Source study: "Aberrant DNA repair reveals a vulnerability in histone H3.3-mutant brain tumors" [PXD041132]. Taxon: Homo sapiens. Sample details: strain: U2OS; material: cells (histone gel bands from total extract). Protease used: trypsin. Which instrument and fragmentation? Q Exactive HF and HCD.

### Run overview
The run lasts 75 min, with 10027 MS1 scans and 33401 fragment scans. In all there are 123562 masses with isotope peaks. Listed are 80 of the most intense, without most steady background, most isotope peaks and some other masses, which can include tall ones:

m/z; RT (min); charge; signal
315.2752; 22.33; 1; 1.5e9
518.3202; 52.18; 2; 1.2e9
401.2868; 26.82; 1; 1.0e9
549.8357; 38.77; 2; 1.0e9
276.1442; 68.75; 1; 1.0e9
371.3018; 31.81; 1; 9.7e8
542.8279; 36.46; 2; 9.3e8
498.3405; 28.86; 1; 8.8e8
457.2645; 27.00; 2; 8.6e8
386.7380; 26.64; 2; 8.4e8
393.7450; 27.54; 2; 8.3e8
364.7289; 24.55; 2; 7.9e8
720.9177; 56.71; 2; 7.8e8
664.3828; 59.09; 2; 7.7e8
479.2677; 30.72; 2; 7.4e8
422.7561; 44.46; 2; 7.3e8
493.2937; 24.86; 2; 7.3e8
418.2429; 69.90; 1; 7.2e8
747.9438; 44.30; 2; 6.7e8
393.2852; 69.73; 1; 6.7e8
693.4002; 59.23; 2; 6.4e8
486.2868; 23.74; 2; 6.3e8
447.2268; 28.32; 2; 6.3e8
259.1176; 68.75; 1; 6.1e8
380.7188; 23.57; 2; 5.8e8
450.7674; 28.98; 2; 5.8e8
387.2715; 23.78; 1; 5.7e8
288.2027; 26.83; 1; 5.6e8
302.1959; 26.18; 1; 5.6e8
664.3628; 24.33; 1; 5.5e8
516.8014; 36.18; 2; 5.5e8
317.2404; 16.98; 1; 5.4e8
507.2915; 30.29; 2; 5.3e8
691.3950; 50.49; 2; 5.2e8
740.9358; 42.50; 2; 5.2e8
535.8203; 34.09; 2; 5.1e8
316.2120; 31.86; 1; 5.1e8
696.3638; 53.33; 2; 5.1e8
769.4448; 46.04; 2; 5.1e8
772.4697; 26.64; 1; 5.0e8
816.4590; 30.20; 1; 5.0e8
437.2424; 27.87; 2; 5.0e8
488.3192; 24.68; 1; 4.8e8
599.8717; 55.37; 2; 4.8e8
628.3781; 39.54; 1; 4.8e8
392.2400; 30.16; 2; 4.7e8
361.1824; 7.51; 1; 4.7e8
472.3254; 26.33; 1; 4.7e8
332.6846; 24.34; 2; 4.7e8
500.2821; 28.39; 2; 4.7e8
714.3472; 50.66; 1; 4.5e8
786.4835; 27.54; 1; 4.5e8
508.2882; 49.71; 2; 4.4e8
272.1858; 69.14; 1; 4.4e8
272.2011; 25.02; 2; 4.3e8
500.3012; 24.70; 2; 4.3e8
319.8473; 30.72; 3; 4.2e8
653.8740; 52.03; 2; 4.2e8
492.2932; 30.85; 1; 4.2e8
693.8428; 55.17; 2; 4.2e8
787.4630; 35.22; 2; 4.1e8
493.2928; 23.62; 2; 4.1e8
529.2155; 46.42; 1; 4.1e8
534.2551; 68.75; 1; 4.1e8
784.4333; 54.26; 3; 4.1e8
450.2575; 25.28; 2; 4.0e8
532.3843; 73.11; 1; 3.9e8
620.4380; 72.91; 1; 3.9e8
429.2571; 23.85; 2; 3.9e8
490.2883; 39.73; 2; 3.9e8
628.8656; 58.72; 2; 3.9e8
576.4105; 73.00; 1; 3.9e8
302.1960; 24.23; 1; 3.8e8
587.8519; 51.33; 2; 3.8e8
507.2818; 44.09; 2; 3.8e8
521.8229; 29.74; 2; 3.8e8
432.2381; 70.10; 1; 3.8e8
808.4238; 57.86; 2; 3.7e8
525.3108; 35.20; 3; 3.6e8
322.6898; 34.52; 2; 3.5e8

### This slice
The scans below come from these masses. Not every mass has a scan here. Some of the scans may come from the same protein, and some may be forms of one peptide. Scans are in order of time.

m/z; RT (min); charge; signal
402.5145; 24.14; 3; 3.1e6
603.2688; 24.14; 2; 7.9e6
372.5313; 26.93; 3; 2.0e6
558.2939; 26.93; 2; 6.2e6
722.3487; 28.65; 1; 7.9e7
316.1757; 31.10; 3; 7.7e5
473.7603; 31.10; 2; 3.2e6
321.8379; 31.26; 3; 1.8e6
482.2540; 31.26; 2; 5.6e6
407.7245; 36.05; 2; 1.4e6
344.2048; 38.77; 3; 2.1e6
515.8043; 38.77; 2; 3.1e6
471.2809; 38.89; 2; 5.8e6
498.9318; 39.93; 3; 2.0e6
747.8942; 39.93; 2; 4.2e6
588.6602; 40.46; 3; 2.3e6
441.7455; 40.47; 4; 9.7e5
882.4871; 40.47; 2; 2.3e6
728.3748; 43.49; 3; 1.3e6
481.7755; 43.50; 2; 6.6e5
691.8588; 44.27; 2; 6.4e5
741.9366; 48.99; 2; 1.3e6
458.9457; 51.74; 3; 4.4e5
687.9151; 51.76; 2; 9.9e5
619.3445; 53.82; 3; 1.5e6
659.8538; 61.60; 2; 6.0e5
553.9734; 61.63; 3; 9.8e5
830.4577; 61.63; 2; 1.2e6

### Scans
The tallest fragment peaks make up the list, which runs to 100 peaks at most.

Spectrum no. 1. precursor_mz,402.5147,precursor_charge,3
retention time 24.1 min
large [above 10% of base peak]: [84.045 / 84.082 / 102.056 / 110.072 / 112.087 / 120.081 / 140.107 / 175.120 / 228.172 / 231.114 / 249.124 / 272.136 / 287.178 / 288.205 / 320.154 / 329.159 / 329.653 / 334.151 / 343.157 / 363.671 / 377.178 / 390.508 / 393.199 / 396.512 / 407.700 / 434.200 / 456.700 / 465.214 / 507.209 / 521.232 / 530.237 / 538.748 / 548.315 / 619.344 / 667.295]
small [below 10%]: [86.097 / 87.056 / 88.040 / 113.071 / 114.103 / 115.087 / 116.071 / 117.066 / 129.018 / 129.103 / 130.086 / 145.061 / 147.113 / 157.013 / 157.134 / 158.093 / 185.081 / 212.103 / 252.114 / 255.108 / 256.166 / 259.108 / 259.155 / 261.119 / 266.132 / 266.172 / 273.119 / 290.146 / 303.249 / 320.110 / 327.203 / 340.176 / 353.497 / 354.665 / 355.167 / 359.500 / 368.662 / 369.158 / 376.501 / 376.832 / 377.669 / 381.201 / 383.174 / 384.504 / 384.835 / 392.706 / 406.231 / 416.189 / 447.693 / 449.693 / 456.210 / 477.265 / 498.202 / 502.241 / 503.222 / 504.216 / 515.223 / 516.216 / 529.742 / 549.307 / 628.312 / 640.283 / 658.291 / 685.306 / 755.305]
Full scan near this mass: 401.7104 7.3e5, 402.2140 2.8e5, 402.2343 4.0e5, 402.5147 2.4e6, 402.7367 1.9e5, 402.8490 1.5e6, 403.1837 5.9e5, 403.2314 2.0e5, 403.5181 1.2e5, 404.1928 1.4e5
Explained peaks: 84.045 immonium E-H2O, 88.040 immonium D, 102.056 a1, 110.072 immonium H, 112.087 immonium R-NH3, 117.066 internal-SG-CO, 120.081 immonium F, 145.061 internal-SG, 158.093 y1-NH3, 175.120 y1, 249.124 a2, 252.114 y5-H2O++, 259.108 b2-H2O, 261.119 y5++, 272.136 y2-H2O, 273.119 y2-NH3, 290.146 y2, 329.653 y6++, 334.151 b5-H2O++, 343.157 b5++, 359.500 y9+++, 377.178 y3, 377.669 b6-H2O++, 381.201 internal-RHS, 396.512 precursor-H2O+++, 407.700 y7++, 416.189 y4-H2O, 434.200 y4, 449.693 b8-H2O++, 456.210 y8-H2O++, 456.700 y8-NH3++, 465.214 y8++, 503.222 y5-H2O, 507.209 b9-H2O++, 516.216 b9++, 521.232 y5, 529.742 y9-H2O++, 530.237 b4-H2O, 538.748 y9++, 640.283 y6-H2O, 658.291 y6, 667.295 b5-H2O, 685.306 b5, 755.305 b6-NH3
Best match: EFDRHSGSDR, probability 0.99
Protein: SERPINE1 mRNA-binding protein 1 (SERBP1, Q8NC51)

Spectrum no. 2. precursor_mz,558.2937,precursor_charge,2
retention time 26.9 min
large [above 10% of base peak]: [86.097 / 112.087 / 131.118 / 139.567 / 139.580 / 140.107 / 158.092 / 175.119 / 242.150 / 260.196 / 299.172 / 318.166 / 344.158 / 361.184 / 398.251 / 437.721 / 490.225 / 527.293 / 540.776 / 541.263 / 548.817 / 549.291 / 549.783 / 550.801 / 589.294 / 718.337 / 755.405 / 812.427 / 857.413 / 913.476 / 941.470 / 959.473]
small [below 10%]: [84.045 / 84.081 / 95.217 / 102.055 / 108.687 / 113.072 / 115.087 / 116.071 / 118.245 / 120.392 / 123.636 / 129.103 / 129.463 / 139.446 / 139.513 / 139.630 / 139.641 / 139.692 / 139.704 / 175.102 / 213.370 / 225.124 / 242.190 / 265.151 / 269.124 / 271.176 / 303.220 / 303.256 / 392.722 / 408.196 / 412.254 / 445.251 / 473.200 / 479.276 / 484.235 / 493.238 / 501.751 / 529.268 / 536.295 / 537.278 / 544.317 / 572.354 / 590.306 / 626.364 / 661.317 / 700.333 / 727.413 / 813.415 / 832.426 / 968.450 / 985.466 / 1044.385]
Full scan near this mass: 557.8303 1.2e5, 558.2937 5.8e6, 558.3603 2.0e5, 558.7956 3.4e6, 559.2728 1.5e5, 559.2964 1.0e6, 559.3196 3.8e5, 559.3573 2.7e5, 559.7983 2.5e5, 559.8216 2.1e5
Explained peaks: 84.045 immonium E-H2O, 86.097 immonium L/I, 102.055 immonium E, 112.087 immonium R-NH3, 158.092 y1-NH3, 175.119 y1, 225.124 b2-NH3, 242.150 b2, 344.158 y3-NH3, 361.184 y3, 398.251 b3, 437.721 y7++, 473.200 y4-NH3, 490.225 y4, 493.238 y8-NH3++, 501.751 y8++, 527.293 b4, 549.291 precursor-H2O++, 549.783 precursor-NH3++, 589.294 y5, 626.364 b5, 700.333 y6-H2O, 718.337 y6, 727.413 a6, 755.405 b6, 812.427 b7, 857.413 y7-NH3, 913.476 a8, 941.470 b8, 985.466 y8-NH3
Best match: LQREVEGER, probability 0.99
Protein: Isoform 2 of Tropomyosin alpha-3 chain (TPM3, P06753-2) (or a close relative)

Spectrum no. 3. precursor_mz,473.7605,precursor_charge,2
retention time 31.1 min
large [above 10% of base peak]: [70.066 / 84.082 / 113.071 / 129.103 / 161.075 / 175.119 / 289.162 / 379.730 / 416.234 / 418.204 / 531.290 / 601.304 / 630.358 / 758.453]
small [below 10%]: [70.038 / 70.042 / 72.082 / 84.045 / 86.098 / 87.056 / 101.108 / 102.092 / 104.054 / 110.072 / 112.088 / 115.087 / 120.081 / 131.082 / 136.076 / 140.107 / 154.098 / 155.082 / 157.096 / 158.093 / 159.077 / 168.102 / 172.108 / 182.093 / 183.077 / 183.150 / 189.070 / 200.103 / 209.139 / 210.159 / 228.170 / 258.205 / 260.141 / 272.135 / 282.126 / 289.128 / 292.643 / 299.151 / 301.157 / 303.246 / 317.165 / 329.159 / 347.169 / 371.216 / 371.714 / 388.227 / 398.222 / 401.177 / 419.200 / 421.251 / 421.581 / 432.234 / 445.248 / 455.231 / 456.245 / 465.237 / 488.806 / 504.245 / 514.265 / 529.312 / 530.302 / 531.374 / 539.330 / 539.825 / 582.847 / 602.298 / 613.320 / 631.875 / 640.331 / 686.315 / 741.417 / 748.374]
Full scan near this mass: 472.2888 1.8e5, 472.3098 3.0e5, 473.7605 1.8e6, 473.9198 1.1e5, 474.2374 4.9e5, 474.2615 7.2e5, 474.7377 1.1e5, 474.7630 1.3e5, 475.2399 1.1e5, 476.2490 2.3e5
Explained peaks: 72.082 immonium V, 84.045 immonium E-H2O, 84.082 immonium K-NH3, 86.098 immonium L/I, 87.056 immonium N, 101.108 immonium K, 104.054 immonium M, 112.088 immonium R-NH3, 158.093 y1-NH3, 161.075 a2, 175.119 y1, 189.070 b2, 228.170 internal-KV, 260.141 internal-MK, 272.135 y2-NH3, 289.162 y2, 299.151 b3-H2O, 317.165 b3, 371.216 y6-NH3++, 379.730 y6++, 398.222 b4-H2O, 401.177 y3-NH3, 416.234 b4, 418.204 y3, 445.248 y7++, 456.245 internal-VIEN, 514.265 y4-NH3, 529.312 b5, 531.290 y4, 630.358 y5, 758.453 y6
Best match: GMKVIENR, probability 0.99
Protein: Isoform 2 of Tropomyosin alpha-3 chain (TPM3, P06753-2) (or a close relative)

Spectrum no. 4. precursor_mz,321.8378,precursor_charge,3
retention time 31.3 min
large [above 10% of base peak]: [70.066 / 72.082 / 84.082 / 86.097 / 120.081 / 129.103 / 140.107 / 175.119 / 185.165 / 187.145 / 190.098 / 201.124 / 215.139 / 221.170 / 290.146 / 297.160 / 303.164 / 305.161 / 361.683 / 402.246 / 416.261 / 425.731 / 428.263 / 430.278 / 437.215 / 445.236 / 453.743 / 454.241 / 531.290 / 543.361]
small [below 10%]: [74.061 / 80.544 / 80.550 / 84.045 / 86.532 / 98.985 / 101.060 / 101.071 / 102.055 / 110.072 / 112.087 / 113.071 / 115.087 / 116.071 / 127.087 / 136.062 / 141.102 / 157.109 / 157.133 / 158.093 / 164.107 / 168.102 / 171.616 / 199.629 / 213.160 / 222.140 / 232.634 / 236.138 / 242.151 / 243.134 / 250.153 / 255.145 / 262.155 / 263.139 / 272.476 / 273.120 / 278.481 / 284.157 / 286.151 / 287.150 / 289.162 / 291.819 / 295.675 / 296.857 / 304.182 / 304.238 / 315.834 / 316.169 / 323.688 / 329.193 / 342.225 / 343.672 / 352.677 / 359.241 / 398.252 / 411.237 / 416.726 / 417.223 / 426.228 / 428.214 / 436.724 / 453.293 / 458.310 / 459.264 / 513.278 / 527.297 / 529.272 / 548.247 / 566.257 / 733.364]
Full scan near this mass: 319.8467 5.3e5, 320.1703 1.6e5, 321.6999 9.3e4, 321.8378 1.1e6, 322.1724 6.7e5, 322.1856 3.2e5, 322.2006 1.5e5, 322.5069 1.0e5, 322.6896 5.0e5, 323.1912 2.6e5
Explained peaks: 84.045 immonium E-H2O, 102.055 immonium E, 112.087 immonium R-NH3, 120.081 immonium F, 157.109 y1-H2O, 158.093 y1-NH3, 175.119 y1, 199.629 b3++, 242.151 b2, 255.145 b4-H2O++, 273.120 y2-NH3, 290.146 y2, 315.834 precursor-H2O+++, 316.169 precursor-H2O+++ isotope, 352.677 y5-H2O++, 361.683 y5++, 398.252 b3, 437.215 y3, 453.743 y6++, 527.297 b4, 548.247 y4-H2O, 566.257 y4
Best match: GK[Propionyl]REFDR, probability 0.90
Protein: SERPINE1 mRNA-binding protein 1 (SERBP1, Q8NC51)

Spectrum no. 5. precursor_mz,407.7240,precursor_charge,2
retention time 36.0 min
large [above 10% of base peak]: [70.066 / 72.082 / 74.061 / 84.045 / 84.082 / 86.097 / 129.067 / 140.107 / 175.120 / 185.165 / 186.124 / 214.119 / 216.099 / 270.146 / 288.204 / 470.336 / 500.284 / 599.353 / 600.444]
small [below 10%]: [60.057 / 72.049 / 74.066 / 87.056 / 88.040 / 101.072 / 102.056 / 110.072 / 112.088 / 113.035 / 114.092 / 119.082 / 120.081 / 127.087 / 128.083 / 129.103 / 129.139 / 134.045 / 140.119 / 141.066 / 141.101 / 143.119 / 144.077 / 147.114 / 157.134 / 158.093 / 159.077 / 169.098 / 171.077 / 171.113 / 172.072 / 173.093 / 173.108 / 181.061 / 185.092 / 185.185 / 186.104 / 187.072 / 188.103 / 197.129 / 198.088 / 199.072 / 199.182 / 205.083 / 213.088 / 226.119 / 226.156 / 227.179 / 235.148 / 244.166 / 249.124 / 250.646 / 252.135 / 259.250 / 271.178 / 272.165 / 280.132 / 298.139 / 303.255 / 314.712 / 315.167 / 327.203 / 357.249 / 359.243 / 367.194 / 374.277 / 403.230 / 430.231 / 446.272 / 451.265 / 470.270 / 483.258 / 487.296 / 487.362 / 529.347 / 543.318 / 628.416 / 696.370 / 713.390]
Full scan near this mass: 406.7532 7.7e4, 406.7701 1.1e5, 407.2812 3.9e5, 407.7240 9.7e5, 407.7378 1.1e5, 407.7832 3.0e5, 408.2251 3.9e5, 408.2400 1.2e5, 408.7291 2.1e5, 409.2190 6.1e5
Explained peaks: 70.066 immonium P, 72.082 immonium V, 74.061 a1, 86.097 immonium L/I, 87.056 immonium N, 88.040 immonium D, 112.088 immonium R-NH3, 158.093 y1-NH3, 175.120 y1, 185.092 internal-PD-CO, 186.124 internal-NV-CO, 188.103 a2, 197.129 internal-VP, 198.088 b2-H2O, 199.072 b2-NH3, 213.088 internal-PD, 214.119 internal-NV, 216.099 b2, 250.646 y4++, 271.178 y2-NH3, 288.204 y2, 298.139 b3-NH3, 315.167 b3, 403.230 y3, 483.258 y4-NH3, 500.284 y4, 599.353 y5, 696.370 y6-NH3, 713.390 y6
Best match: TNVPDIR, probability 0.99
Protein: AMP deaminase 2 (AMPD2, Q01433)

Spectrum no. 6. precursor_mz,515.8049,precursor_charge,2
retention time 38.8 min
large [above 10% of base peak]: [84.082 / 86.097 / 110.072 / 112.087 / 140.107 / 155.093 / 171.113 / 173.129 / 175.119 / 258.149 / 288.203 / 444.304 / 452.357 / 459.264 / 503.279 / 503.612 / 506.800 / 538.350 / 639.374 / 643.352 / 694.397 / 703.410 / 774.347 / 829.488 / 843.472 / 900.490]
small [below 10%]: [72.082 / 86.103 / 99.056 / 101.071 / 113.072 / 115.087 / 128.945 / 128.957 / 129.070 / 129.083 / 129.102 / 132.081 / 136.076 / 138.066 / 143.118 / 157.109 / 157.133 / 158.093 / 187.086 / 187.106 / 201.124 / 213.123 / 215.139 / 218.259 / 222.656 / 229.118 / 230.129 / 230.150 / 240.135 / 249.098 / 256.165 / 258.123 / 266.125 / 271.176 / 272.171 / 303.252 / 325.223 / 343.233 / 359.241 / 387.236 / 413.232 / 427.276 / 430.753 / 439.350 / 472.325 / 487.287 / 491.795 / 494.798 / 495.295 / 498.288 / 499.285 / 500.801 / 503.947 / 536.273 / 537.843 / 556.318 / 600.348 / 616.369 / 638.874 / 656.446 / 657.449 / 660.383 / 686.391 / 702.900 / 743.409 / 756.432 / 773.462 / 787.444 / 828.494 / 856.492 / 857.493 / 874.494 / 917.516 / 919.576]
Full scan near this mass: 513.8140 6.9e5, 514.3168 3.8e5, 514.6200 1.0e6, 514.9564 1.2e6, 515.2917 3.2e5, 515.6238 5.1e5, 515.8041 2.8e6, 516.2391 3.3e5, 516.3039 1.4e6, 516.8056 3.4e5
Explained peaks: 86.097 immonium L/I, 112.087 immonium R-NH3, 143.118 a2, 157.109 y1-H2O, 158.093 y1-NH3, 171.113 b2, 175.119 y1, 230.150 a3, 240.135 b3-H2O, 258.149 b3, 271.176 y2-NH3, 288.203 y2, 387.236 y6++, 427.276 y3-NH3, 430.753 y7++, 444.304 y3, 459.264 y8++, 506.800 precursor-H2O++, 556.318 y4-NH3, 643.352 y5-NH3, 660.383 y5, 743.409 b7, 756.432 y6-NH3, 773.462 y6, 828.494 a8, 843.472 y7-NH3, 856.492 b8, 857.493 b8 isotope, 900.490 y8-NH3, 917.516 y8
Best match: LGSLSERLR, probability 0.99
Protein: Perilipin-3 (PLIN3, O60664)

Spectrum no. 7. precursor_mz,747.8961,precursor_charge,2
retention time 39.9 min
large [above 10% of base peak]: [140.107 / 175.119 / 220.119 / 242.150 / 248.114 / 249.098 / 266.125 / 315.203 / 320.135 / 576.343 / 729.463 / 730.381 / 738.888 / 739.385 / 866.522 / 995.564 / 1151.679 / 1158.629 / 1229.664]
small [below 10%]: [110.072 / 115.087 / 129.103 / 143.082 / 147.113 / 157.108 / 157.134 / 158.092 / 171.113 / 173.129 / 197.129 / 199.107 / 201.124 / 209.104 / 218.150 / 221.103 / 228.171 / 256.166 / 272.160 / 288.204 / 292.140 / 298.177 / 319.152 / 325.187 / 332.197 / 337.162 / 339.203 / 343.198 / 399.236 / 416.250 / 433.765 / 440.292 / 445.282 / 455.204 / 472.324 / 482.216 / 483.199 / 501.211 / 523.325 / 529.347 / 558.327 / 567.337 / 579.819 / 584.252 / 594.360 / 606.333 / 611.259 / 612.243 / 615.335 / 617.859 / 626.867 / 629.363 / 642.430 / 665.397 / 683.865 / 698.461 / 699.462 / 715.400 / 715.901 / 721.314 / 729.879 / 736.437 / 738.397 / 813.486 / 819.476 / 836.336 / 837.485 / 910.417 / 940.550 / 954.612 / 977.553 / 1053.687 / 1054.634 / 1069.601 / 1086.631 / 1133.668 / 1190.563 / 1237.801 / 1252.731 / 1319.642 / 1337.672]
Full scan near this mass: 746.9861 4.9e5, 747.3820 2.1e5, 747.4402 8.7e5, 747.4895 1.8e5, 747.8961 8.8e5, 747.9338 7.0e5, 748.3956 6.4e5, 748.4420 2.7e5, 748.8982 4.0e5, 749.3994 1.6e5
Explained peaks: 110.072 immonium H, 157.108 y1-H2O, 158.092 y1-NH3, 171.113 internal-LG, 173.129 internal-SL-CO, 175.119 y1, 201.124 internal-SL, 209.104 internal-HA, 242.150 internal-GK[Propionyl], 248.114 b2-H2O, 249.098 b2-NH3, 266.125 b2, 288.204 y2, 319.152 b3-H2O, 320.135 b3-NH3, 337.162 b3, 433.765 y7++, 472.324 y3, 482.216 b4-H2O, 483.199 b4-NH3, 501.211 internal-HAYE, 529.347 y4, 579.819 y9++, 606.333 y10-H2O++, 611.259 b5-H2O, 612.243 b5-NH3, 615.335 y10++, 642.430 y5, 683.865 y11++, 729.463 y6, 738.888 precursor-H2O++, 739.385 precursor-NH3++, 836.336 b7-NH3, 866.522 y7, 977.553 y8-H2O, 995.564 y8, 1158.629 y9, 1190.563 b10-NH3, 1229.664 y10
Best match: QHAYEHSLGK[Propionyl]LR, probability 0.90
Protein: Perilipin-3 (PLIN3, O60664)

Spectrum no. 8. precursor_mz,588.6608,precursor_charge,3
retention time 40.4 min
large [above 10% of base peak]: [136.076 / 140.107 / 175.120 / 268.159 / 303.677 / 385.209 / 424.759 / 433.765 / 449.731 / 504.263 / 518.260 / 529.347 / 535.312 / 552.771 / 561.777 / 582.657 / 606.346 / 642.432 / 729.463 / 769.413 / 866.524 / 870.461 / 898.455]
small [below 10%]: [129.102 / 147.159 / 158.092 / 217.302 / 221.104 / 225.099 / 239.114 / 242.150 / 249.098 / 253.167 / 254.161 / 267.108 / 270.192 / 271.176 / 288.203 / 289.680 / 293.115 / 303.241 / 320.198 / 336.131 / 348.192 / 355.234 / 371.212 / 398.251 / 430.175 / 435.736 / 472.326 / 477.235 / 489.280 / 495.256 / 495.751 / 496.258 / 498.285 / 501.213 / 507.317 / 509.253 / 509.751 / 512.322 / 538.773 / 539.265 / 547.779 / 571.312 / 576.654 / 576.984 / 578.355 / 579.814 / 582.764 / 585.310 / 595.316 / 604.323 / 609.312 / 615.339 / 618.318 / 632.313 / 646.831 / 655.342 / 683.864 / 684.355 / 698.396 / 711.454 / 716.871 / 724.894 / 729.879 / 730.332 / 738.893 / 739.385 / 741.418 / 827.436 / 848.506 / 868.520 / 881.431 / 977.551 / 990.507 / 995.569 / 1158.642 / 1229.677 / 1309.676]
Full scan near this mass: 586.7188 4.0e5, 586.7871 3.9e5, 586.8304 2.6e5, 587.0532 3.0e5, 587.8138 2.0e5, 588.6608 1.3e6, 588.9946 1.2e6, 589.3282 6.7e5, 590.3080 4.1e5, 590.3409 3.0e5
Against scan 7, this peptide measures about 269.18 Da heavier. Recurring here: scan 7's y7, y7++, y8, y9, y9++, y10, y10++ and y11++. Shifted by that mass: that scan's b2 to 535.312 (b4 here), b3 to 606.346 (b5 here).
Explained peaks: 136.076 immonium Y, 158.092 y1-NH3, 175.120 y1, 225.099 internal-HS, 239.114 internal-EH-CO, 242.150 internal-GK[Propionyl], 249.098 internal-EH-H2O, 253.167 b2-NH3, 267.108 internal-EH, 268.159 b4++, 270.192 b2, 271.176 y2-NH3, 288.203 y2, 293.115 internal-YE, 303.677 b5++, 355.234 internal-LGK[Propionyl], 385.209 b6++, 398.251 b3, 424.759 y7-H2O++, 430.175 internal-YEH, 433.765 y7++, 449.731 b7++, 472.326 y3, 489.280 y8-H2O++, 498.285 y8++, 501.213 internal-HAYE, 507.317 a4, 509.253 b8-H2O++, 509.751 b8-NH3++, 512.322 y4-NH3, 518.260 b8++, 529.347 y4, 535.312 b4, 552.771 b9-H2O++, 561.777 b9++, 571.312 y9-NH3++, 578.355 a5, 579.814 y9++, 582.657 precursor-H2O+++, 606.346 b5, 609.312 b10-H2O++, 615.339 y10++, 618.318 b10++, 642.432 y5, 646.831 b11++, 683.864 y11++, 711.454 y6-H2O, 729.463 y6, 729.879 b12-H2O++, 738.893 b12++, 739.385 y12-NH3++, 741.418 a6, 769.413 b6, 848.506 y7-H2O, 866.524 y7, 870.461 a7, 881.431 b7-NH3, 898.455 b7, 977.551 y8-H2O, 995.569 y8, 1158.642 y9, 1229.677 y10
Best match: LRQHAYEHSLGK[Propionyl]LR, probability 0.90
Protein: Perilipin-3 (PLIN3, O60664)

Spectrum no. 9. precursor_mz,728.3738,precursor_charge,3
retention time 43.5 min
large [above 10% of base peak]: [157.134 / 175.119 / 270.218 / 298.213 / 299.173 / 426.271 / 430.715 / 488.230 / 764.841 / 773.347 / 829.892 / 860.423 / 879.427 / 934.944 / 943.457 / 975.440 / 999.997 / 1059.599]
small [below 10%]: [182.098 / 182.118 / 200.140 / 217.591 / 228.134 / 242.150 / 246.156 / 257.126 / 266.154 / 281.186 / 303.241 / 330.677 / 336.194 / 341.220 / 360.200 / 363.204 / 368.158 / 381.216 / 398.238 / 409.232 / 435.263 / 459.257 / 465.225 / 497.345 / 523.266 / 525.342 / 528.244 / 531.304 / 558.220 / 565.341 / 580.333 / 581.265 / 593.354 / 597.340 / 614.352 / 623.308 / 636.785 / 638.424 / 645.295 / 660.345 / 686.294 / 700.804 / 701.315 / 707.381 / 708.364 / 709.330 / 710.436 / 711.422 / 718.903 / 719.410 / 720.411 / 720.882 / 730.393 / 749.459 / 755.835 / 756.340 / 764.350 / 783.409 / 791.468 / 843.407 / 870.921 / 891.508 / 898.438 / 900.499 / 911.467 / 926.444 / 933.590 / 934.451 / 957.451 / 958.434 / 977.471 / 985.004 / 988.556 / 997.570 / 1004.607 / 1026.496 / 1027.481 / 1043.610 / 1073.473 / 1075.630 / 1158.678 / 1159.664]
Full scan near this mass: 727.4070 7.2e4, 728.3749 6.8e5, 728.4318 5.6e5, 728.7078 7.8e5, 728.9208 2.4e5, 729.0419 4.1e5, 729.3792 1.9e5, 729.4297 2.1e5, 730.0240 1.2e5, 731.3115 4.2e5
Explained peaks: 157.134 a1, 175.119 y1, 200.140 internal-QV-CO, 228.134 internal-QV, 242.150 internal-IQ, 257.126 internal-QQ, 266.154 y4++, 270.218 a2, 281.186 b2-NH3, 298.213 b2, 330.677 y5++, 341.220 internal-IQV, 426.271 b3, 430.715 y7++, 488.230 y8++, 497.345 a4, 525.342 b4, 531.304 y4, 581.265 y10++, 638.424 b5, 645.295 y11++, 660.345 y5, 700.804 y12-NH3++, 749.459 b6-NH3, 764.350 y13-H2O++, 764.841 y13-NH3++, 773.347 y13++, 829.892 y14++, 860.423 y7, 870.921 y15-NH3++, 879.427 y15++, 934.451 y16-H2O++, 934.944 y16-NH3++, 943.457 y16++, 999.997 y17++, 1075.630 b9-H2O
Best match: K[Propionyl]IQVLQQQADDAEERAER, probability 0.80; [Propionyl]-KIQVLQQQADDAEERAER, probability 0.10
Protein: Isoform 2 of Tropomyosin alpha-3 chain (TPM3, P06753-2) (or a close relative)

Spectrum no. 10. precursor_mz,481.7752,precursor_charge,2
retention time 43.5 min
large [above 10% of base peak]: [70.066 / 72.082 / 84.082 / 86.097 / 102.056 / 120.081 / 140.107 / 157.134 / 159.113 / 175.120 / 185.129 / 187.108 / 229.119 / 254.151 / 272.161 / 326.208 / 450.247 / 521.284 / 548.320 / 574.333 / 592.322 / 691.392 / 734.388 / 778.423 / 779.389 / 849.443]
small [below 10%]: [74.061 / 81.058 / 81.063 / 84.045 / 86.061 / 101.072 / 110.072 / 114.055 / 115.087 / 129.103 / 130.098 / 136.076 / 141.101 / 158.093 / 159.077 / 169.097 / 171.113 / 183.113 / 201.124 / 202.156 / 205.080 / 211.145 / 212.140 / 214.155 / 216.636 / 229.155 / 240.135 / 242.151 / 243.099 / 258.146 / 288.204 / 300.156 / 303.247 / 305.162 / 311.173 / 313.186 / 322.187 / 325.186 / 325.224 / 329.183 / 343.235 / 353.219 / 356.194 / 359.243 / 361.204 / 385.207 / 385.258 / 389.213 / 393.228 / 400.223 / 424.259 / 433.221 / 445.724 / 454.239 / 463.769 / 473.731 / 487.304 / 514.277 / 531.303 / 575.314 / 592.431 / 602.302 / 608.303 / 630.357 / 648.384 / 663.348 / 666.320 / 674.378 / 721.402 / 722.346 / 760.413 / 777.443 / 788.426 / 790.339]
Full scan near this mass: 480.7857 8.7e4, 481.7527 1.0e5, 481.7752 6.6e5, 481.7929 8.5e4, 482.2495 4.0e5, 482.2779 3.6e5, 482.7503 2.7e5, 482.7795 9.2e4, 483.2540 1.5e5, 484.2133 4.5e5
Explained peaks: 72.082 immonium V, 120.081 immonium F, 157.134 a1, 158.093 y1-NH3, 175.120 y1, 254.151 b2-H2O, 272.161 b2, 311.173 b3-H2O, 313.186 internal-VNV, 329.183 b3, 487.304 y4, 691.392 y6, 760.413 y7-H2O, 778.423 y7, 788.426 b7
Best match: K[Propionyl]SGFVNVR, probability 0.85; [Propionyl]-KSGFVNVR, probability 0.05
Protein: Titin (TTN, Q8WZ42)

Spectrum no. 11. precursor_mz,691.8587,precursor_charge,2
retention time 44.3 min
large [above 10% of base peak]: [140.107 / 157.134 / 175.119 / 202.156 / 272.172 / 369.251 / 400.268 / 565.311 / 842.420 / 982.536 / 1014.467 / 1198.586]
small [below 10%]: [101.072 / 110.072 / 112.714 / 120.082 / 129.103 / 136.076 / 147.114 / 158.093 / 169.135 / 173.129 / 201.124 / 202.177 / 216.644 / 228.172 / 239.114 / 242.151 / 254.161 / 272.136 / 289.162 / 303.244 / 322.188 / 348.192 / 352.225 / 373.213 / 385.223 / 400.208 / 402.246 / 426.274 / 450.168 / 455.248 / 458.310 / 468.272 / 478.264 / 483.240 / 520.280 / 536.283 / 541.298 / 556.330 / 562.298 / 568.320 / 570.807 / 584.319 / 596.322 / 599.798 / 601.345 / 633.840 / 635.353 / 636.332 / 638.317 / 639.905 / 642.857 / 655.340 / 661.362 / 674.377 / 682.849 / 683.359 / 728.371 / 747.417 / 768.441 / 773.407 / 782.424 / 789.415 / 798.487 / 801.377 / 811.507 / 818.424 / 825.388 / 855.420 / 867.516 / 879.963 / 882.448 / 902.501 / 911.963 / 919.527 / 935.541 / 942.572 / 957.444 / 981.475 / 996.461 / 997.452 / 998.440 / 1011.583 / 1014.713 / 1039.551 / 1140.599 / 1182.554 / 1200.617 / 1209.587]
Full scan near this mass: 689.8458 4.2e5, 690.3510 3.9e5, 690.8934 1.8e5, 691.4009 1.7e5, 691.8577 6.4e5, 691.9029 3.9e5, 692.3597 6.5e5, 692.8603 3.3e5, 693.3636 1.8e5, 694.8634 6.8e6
Explained peaks: 136.076 immonium Y, 157.134 a1, 158.093 y1-NH3, 175.119 y1, 272.136 y2-NH3, 289.162 y2, 352.225 b2-NH3, 369.251 b2, 385.223 y3-NH3, 402.246 y3, 426.274 b3, 541.298 b4, 565.311 y4, 599.798 y9++, 638.317 b5-NH3, 655.340 b5, 682.849 precursor-H2O++, 728.371 y5, 801.377 b6-NH3, 825.388 y6-NH3, 842.420 y6, 957.444 y7, 981.475 b7, 996.461 y8-H2O, 997.452 y8-NH3, 1014.467 y8, 1198.586 y9
Best match: K[Propionyl]K[Propionyl]GDNYYLNR, probability 0.80; [Propionyl]-KK[Propionyl]GDNYYLNR, probability 0.05
Protein: Phenylalanine--tRNA ligase, mitochondrial (FARS2, O95363)

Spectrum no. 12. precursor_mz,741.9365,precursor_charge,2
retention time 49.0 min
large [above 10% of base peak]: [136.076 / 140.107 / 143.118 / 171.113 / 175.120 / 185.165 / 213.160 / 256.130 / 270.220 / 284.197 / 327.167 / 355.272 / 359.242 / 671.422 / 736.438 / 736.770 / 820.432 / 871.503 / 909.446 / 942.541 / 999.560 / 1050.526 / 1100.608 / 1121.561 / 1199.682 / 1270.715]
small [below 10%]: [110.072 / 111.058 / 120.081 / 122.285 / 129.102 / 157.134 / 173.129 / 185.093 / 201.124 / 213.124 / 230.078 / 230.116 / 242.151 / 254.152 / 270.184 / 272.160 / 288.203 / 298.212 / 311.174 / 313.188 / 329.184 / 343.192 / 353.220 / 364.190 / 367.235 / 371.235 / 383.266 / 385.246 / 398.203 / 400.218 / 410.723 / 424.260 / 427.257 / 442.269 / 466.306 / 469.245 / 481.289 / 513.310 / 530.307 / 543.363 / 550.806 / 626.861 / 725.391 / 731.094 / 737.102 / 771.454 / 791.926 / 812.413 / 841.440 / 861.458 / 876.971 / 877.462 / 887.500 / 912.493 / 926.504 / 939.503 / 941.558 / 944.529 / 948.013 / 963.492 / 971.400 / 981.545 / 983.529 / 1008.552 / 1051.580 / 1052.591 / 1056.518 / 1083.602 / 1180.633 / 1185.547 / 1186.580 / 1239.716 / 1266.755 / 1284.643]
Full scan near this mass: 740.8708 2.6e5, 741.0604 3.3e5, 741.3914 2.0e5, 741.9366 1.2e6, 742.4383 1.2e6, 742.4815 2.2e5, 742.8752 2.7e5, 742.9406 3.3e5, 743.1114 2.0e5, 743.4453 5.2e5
Explained peaks: 143.118 internal-VA-CO, 171.113 internal-VA, 173.129 internal-VT-CO, 175.120 y1, 185.165 a2, 201.124 internal-VT, 213.160 b2, 230.116 internal-TGA, 254.152 internal-AVT-H2O, 270.184 internal-VAV, 272.160 internal-AVT, 284.197 b3, 288.203 y2, 313.188 internal-QK[Propionyl], 329.184 internal-AVTG, 355.272 a4, 359.242 y3, 383.266 b4, 466.306 b5-H2O, 543.363 y4, 550.806 y10++, 626.861 y12-H2O++, 671.422 y5, 871.503 y7, 942.541 y8, 981.545 y9-H2O, 999.560 y9, 1100.608 y10, 1199.682 y11, 1270.715 y12
Best match: IVAVTGAEAQK[Propionyl]ALR, probability 0.90
Protein: Alanine--tRNA ligase, cytoplasmic (AARS1, P49588)

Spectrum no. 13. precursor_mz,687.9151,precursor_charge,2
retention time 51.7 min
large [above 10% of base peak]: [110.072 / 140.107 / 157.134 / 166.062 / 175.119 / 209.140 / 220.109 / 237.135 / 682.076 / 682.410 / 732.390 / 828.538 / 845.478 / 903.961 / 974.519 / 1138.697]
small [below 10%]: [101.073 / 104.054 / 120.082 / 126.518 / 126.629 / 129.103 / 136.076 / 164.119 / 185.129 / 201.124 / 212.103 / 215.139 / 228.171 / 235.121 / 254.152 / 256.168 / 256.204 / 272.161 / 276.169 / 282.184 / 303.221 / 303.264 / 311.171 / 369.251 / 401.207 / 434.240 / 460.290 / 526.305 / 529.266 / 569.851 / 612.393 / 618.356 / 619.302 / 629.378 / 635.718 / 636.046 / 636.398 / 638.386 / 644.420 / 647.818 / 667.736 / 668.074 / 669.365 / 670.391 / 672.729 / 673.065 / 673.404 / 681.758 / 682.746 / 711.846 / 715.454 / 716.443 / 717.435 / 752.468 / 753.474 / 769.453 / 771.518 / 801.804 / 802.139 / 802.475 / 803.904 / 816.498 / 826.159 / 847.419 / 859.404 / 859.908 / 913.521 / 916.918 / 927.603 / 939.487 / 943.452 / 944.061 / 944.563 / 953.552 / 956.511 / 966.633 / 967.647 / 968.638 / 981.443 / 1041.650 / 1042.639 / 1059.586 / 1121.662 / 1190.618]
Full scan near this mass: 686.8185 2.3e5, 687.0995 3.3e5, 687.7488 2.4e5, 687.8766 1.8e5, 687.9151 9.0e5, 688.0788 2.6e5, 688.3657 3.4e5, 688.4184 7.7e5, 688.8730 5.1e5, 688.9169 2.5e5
Explained peaks: 110.072 immonium H, 175.119 y1, 209.140 a2, 237.135 b2, 276.169 y2, 311.171 internal-PNV, 369.251 internal-LAK[Propionyl], 460.290 y4, 569.851 y10++, 629.378 y11-H2O++, 638.386 y11++, 644.420 y5, 715.454 y6, 828.538 y7, 927.603 y8, 1041.650 y9, 1121.662 y10-NH3, 1138.697 y10
Best match: VHPNVLAK[Propionyl]ALTR, probability 0.90
Protein: Pseudouridylate synthase RPUSD4, mitochondrial (RPUSD4, Q96CM3)

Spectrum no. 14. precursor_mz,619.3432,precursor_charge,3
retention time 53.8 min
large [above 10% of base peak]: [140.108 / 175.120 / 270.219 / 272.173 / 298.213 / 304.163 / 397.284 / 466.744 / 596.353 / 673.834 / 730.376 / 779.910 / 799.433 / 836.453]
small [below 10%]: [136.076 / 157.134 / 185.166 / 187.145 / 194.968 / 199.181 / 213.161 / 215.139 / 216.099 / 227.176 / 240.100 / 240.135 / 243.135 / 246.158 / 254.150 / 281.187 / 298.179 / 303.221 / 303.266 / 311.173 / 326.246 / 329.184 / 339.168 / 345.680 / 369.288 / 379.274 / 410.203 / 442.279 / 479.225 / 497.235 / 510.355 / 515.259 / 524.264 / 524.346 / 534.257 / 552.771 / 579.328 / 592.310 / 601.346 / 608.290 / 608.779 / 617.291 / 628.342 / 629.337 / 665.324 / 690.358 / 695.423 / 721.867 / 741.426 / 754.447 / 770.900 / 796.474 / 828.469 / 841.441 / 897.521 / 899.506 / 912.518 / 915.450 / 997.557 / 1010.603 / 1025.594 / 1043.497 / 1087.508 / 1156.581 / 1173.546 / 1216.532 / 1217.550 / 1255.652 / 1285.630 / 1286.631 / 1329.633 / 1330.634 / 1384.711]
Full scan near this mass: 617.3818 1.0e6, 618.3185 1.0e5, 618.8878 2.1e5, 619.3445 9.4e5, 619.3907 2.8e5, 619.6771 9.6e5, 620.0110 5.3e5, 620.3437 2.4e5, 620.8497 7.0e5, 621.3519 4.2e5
Explained peaks: 157.134 a1, 175.120 y1, 185.166 internal-LV-CO, 199.181 internal-II-CO, 213.161 internal-LV, 215.139 internal-IE-CO, 227.176 internal-II, 243.135 internal-IE, 270.219 a2, 281.187 b2-NH3, 298.213 b2, 303.221 b5-H2O++, 304.163 y2, 326.246 internal-LVI, 345.680 y5++, 369.288 a3, 379.274 b3-H2O, 397.284 b3, 410.203 y6++, 466.744 y7++, 515.259 y8-H2O++, 524.264 y8++, 534.257 y4, 552.771 y9++, 608.290 y10-H2O++, 608.779 y10-NH3++, 617.291 y10++, 665.324 y11-NH3++, 673.834 y11++, 690.358 y5, 721.867 y12-NH3++, 730.376 y12++, 770.900 y13-H2O++, 779.910 y13++, 836.453 y14++, 915.450 y7-NH3, 1087.508 y9-NH3, 1329.633 y11-NH3, 1330.634 y11-NH3 isotope
Best match: K[Propionyl]LVIIEGDLERTEER, probability 0.90
Protein: Isoform 2 of Tropomyosin alpha-3 chain (TPM3, P06753-2) (or a close relative)

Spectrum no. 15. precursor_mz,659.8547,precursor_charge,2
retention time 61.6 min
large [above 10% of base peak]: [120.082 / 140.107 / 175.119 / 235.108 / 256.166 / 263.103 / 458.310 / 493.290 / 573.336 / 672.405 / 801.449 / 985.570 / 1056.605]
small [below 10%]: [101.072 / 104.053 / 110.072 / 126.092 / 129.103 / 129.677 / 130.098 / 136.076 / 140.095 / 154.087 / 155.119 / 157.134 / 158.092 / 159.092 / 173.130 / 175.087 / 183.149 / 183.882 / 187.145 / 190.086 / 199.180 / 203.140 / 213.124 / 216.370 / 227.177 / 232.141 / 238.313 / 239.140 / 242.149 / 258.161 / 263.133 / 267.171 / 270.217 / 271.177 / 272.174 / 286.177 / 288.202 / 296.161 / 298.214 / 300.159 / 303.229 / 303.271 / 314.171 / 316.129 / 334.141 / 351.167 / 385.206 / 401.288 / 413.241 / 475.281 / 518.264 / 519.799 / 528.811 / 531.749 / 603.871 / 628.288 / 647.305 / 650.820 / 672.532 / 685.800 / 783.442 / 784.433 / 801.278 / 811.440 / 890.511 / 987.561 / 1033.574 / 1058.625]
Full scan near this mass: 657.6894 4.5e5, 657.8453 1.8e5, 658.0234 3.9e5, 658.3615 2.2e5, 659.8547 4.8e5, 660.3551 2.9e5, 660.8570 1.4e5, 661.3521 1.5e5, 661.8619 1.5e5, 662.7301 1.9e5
Explained peaks: 120.082 immonium F, 158.092 y1-NH3, 175.119 y1, 199.180 internal-LL-CO, 227.177 internal-LL, 235.108 a2, 256.166 internal-AK[Propionyl], 263.103 b2, 271.177 y2-NH3, 286.177 internal-K[Propionyl]E-CO, 288.202 y2, 296.161 internal-K[Propionyl]E-H2O, 314.171 internal-K[Propionyl]E, 316.129 b3-H2O, 334.141 b3, 385.206 internal-AK[Propionyl]E, 401.288 y3, 413.241 internal-K[Propionyl]EV, 458.310 y4, 493.290 y8++, 518.264 b4, 519.799 y9-H2O++, 528.811 y9++, 573.336 y5, 647.305 b5, 672.405 y6, 783.442 y7-H2O, 801.449 y7, 985.570 y8, 1056.605 y9
Best match: DFAK[Propionyl]EVDGLLR, probability 0.90
Protein: DnaJ homolog subfamily C member 10 (DNAJC10, Q8IXB1)

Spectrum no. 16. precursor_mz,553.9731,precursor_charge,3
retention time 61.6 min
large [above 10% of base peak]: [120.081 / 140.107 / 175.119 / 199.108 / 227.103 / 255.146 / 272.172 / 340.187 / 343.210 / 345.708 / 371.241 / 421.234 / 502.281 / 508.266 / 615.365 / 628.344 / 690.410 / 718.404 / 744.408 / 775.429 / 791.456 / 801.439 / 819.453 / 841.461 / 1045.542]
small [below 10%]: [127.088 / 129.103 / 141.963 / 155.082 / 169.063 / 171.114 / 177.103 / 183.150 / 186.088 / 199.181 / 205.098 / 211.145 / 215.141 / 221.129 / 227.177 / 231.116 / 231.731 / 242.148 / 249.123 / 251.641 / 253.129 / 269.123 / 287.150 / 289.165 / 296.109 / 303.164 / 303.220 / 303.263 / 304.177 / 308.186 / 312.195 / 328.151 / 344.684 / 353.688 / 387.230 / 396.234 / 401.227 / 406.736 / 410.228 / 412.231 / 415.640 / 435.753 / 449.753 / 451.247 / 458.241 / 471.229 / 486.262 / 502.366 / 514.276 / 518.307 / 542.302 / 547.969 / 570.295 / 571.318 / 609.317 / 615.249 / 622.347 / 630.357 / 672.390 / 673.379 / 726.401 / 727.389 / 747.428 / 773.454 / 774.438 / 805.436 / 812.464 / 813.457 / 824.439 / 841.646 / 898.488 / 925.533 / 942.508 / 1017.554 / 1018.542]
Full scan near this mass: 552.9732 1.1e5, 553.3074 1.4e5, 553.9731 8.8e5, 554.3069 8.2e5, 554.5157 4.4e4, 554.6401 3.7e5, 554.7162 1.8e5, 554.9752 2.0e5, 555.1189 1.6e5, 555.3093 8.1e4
Explained peaks: 120.081 immonium F, 127.088 internal-GP-CO, 155.082 internal-GP, 171.114 internal-TP-CO, 175.119 y1, 177.103 internal-FG-CO, 183.150 internal-PL-CO, 199.108 internal-TP, 205.098 internal-FG, 211.145 internal-PL, 215.141 internal-LT, 227.103 internal-PE, 231.116 internal-MV, 251.641 y4++, 255.146 y2-NH3, 272.172 y2, 287.150 b2-NH3, 303.164 b5++, 304.177 b2, 308.186 y5++, 328.151 internal-TPE, 340.187 internal-PEL, 371.241 y3, 401.227 b7-H2O++, 410.228 b7++, 412.231 y7-H2O++, 421.234 y7++, 449.753 b8-H2O++, 451.247 b3, 471.229 internal-PELM, 502.281 y4, 508.266 b4, 514.276 b9-H2O++, 547.969 precursor-H2O+++, 570.295 internal-PELMV, 615.365 y5, 690.410 a6, 718.404 b6, 726.401 y6-H2O, 744.408 y6, 791.456 a7, 801.439 b7-H2O, 819.453 b7, 824.439 y7-NH3, 841.461 y7, 898.488 b8-H2O, 942.508 y8, 1017.554 a9, 1045.542 b9
Best match: FRFGPLTPELMVPR, probability 0.99
Protein: Replication factor C subunit 5 (RFC5, P40937)

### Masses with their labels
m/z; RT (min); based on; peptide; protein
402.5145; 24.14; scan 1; EFDRHSGSDR; SERBP1
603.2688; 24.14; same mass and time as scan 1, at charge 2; EFDRHSGSDR; SERBP1
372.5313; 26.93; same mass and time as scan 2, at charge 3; LQREVEGER; TPM3 (or a close relative)
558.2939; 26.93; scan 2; LQREVEGER; TPM3 (or a close relative)
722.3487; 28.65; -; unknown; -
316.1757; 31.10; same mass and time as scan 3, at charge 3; GMKVIENR; TPM3 (or a close relative)
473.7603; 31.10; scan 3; GMKVIENR; TPM3 (or a close relative)
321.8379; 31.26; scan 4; GK[Propionyl]REFDR; SERBP1
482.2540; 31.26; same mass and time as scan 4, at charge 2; GK[Propionyl]REFDR; SERBP1
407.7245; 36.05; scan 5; TNVPDIR; AMPD2
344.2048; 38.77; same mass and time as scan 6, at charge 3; LGSLSERLR; PLIN3
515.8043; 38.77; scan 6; LGSLSERLR; PLIN3
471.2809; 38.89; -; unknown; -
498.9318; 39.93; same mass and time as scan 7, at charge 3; QHAYEHSLGK[Propionyl]LR; PLIN3
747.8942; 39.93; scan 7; QHAYEHSLGK[Propionyl]LR; PLIN3
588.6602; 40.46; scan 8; LRQHAYEHSLGK[Propionyl]LR; PLIN3
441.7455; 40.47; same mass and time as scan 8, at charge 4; LRQHAYEHSLGK[Propionyl]LR; PLIN3
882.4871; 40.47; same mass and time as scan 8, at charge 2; LRQHAYEHSLGK[Propionyl]LR; PLIN3
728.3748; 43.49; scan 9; K[Propionyl]IQVLQQQADDAEERAER (site uncertain); TPM3 (or a close relative)
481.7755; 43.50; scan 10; K[Propionyl]SGFVNVR (site uncertain); TTN
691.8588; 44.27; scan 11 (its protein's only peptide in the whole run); K[Propionyl]K[Propionyl]GDNYYLNR (site uncertain); FARS2 (rests on one peptide)
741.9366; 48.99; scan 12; IVAVTGAEAQK[Propionyl]ALR; AARS1
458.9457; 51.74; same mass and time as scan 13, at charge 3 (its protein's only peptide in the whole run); VHPNVLAK[Propionyl]ALTR; RPUSD4 (rests on one peptide)
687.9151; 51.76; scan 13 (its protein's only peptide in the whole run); VHPNVLAK[Propionyl]ALTR; RPUSD4 (rests on one peptide)
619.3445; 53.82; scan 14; K[Propionyl]LVIIEGDLERTEER; TPM3 (or a close relative)
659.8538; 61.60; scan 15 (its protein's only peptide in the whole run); DFAK[Propionyl]EVDGLLR; DNAJC10 (rests on one peptide)
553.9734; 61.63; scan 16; FRFGPLTPELMVPR; RFC5
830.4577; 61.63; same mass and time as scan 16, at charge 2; FRFGPLTPELMVPR; RFC5

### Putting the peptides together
- Scans 1 and 4: 2 peptides of SERPINE1 mRNA-binding protein 1 (SERBP1, Q8NC51). These scans cover residues 189-201 of its 408 residues.
- Scans 2, 3, 9 and 14: 4 peptides of Isoform 2 of Tropomyosin alpha-3 chain (TPM3, P06753-2). These scans cover residues 13-39, 90-97 and 132-146 of its 248 residues. Each could also come from a close relative.
- Scans 6, 7 and 8: 3 peptides of Perilipin-3 (PLIN3, O60664). These scans cover residues 239-259 of its 434 residues.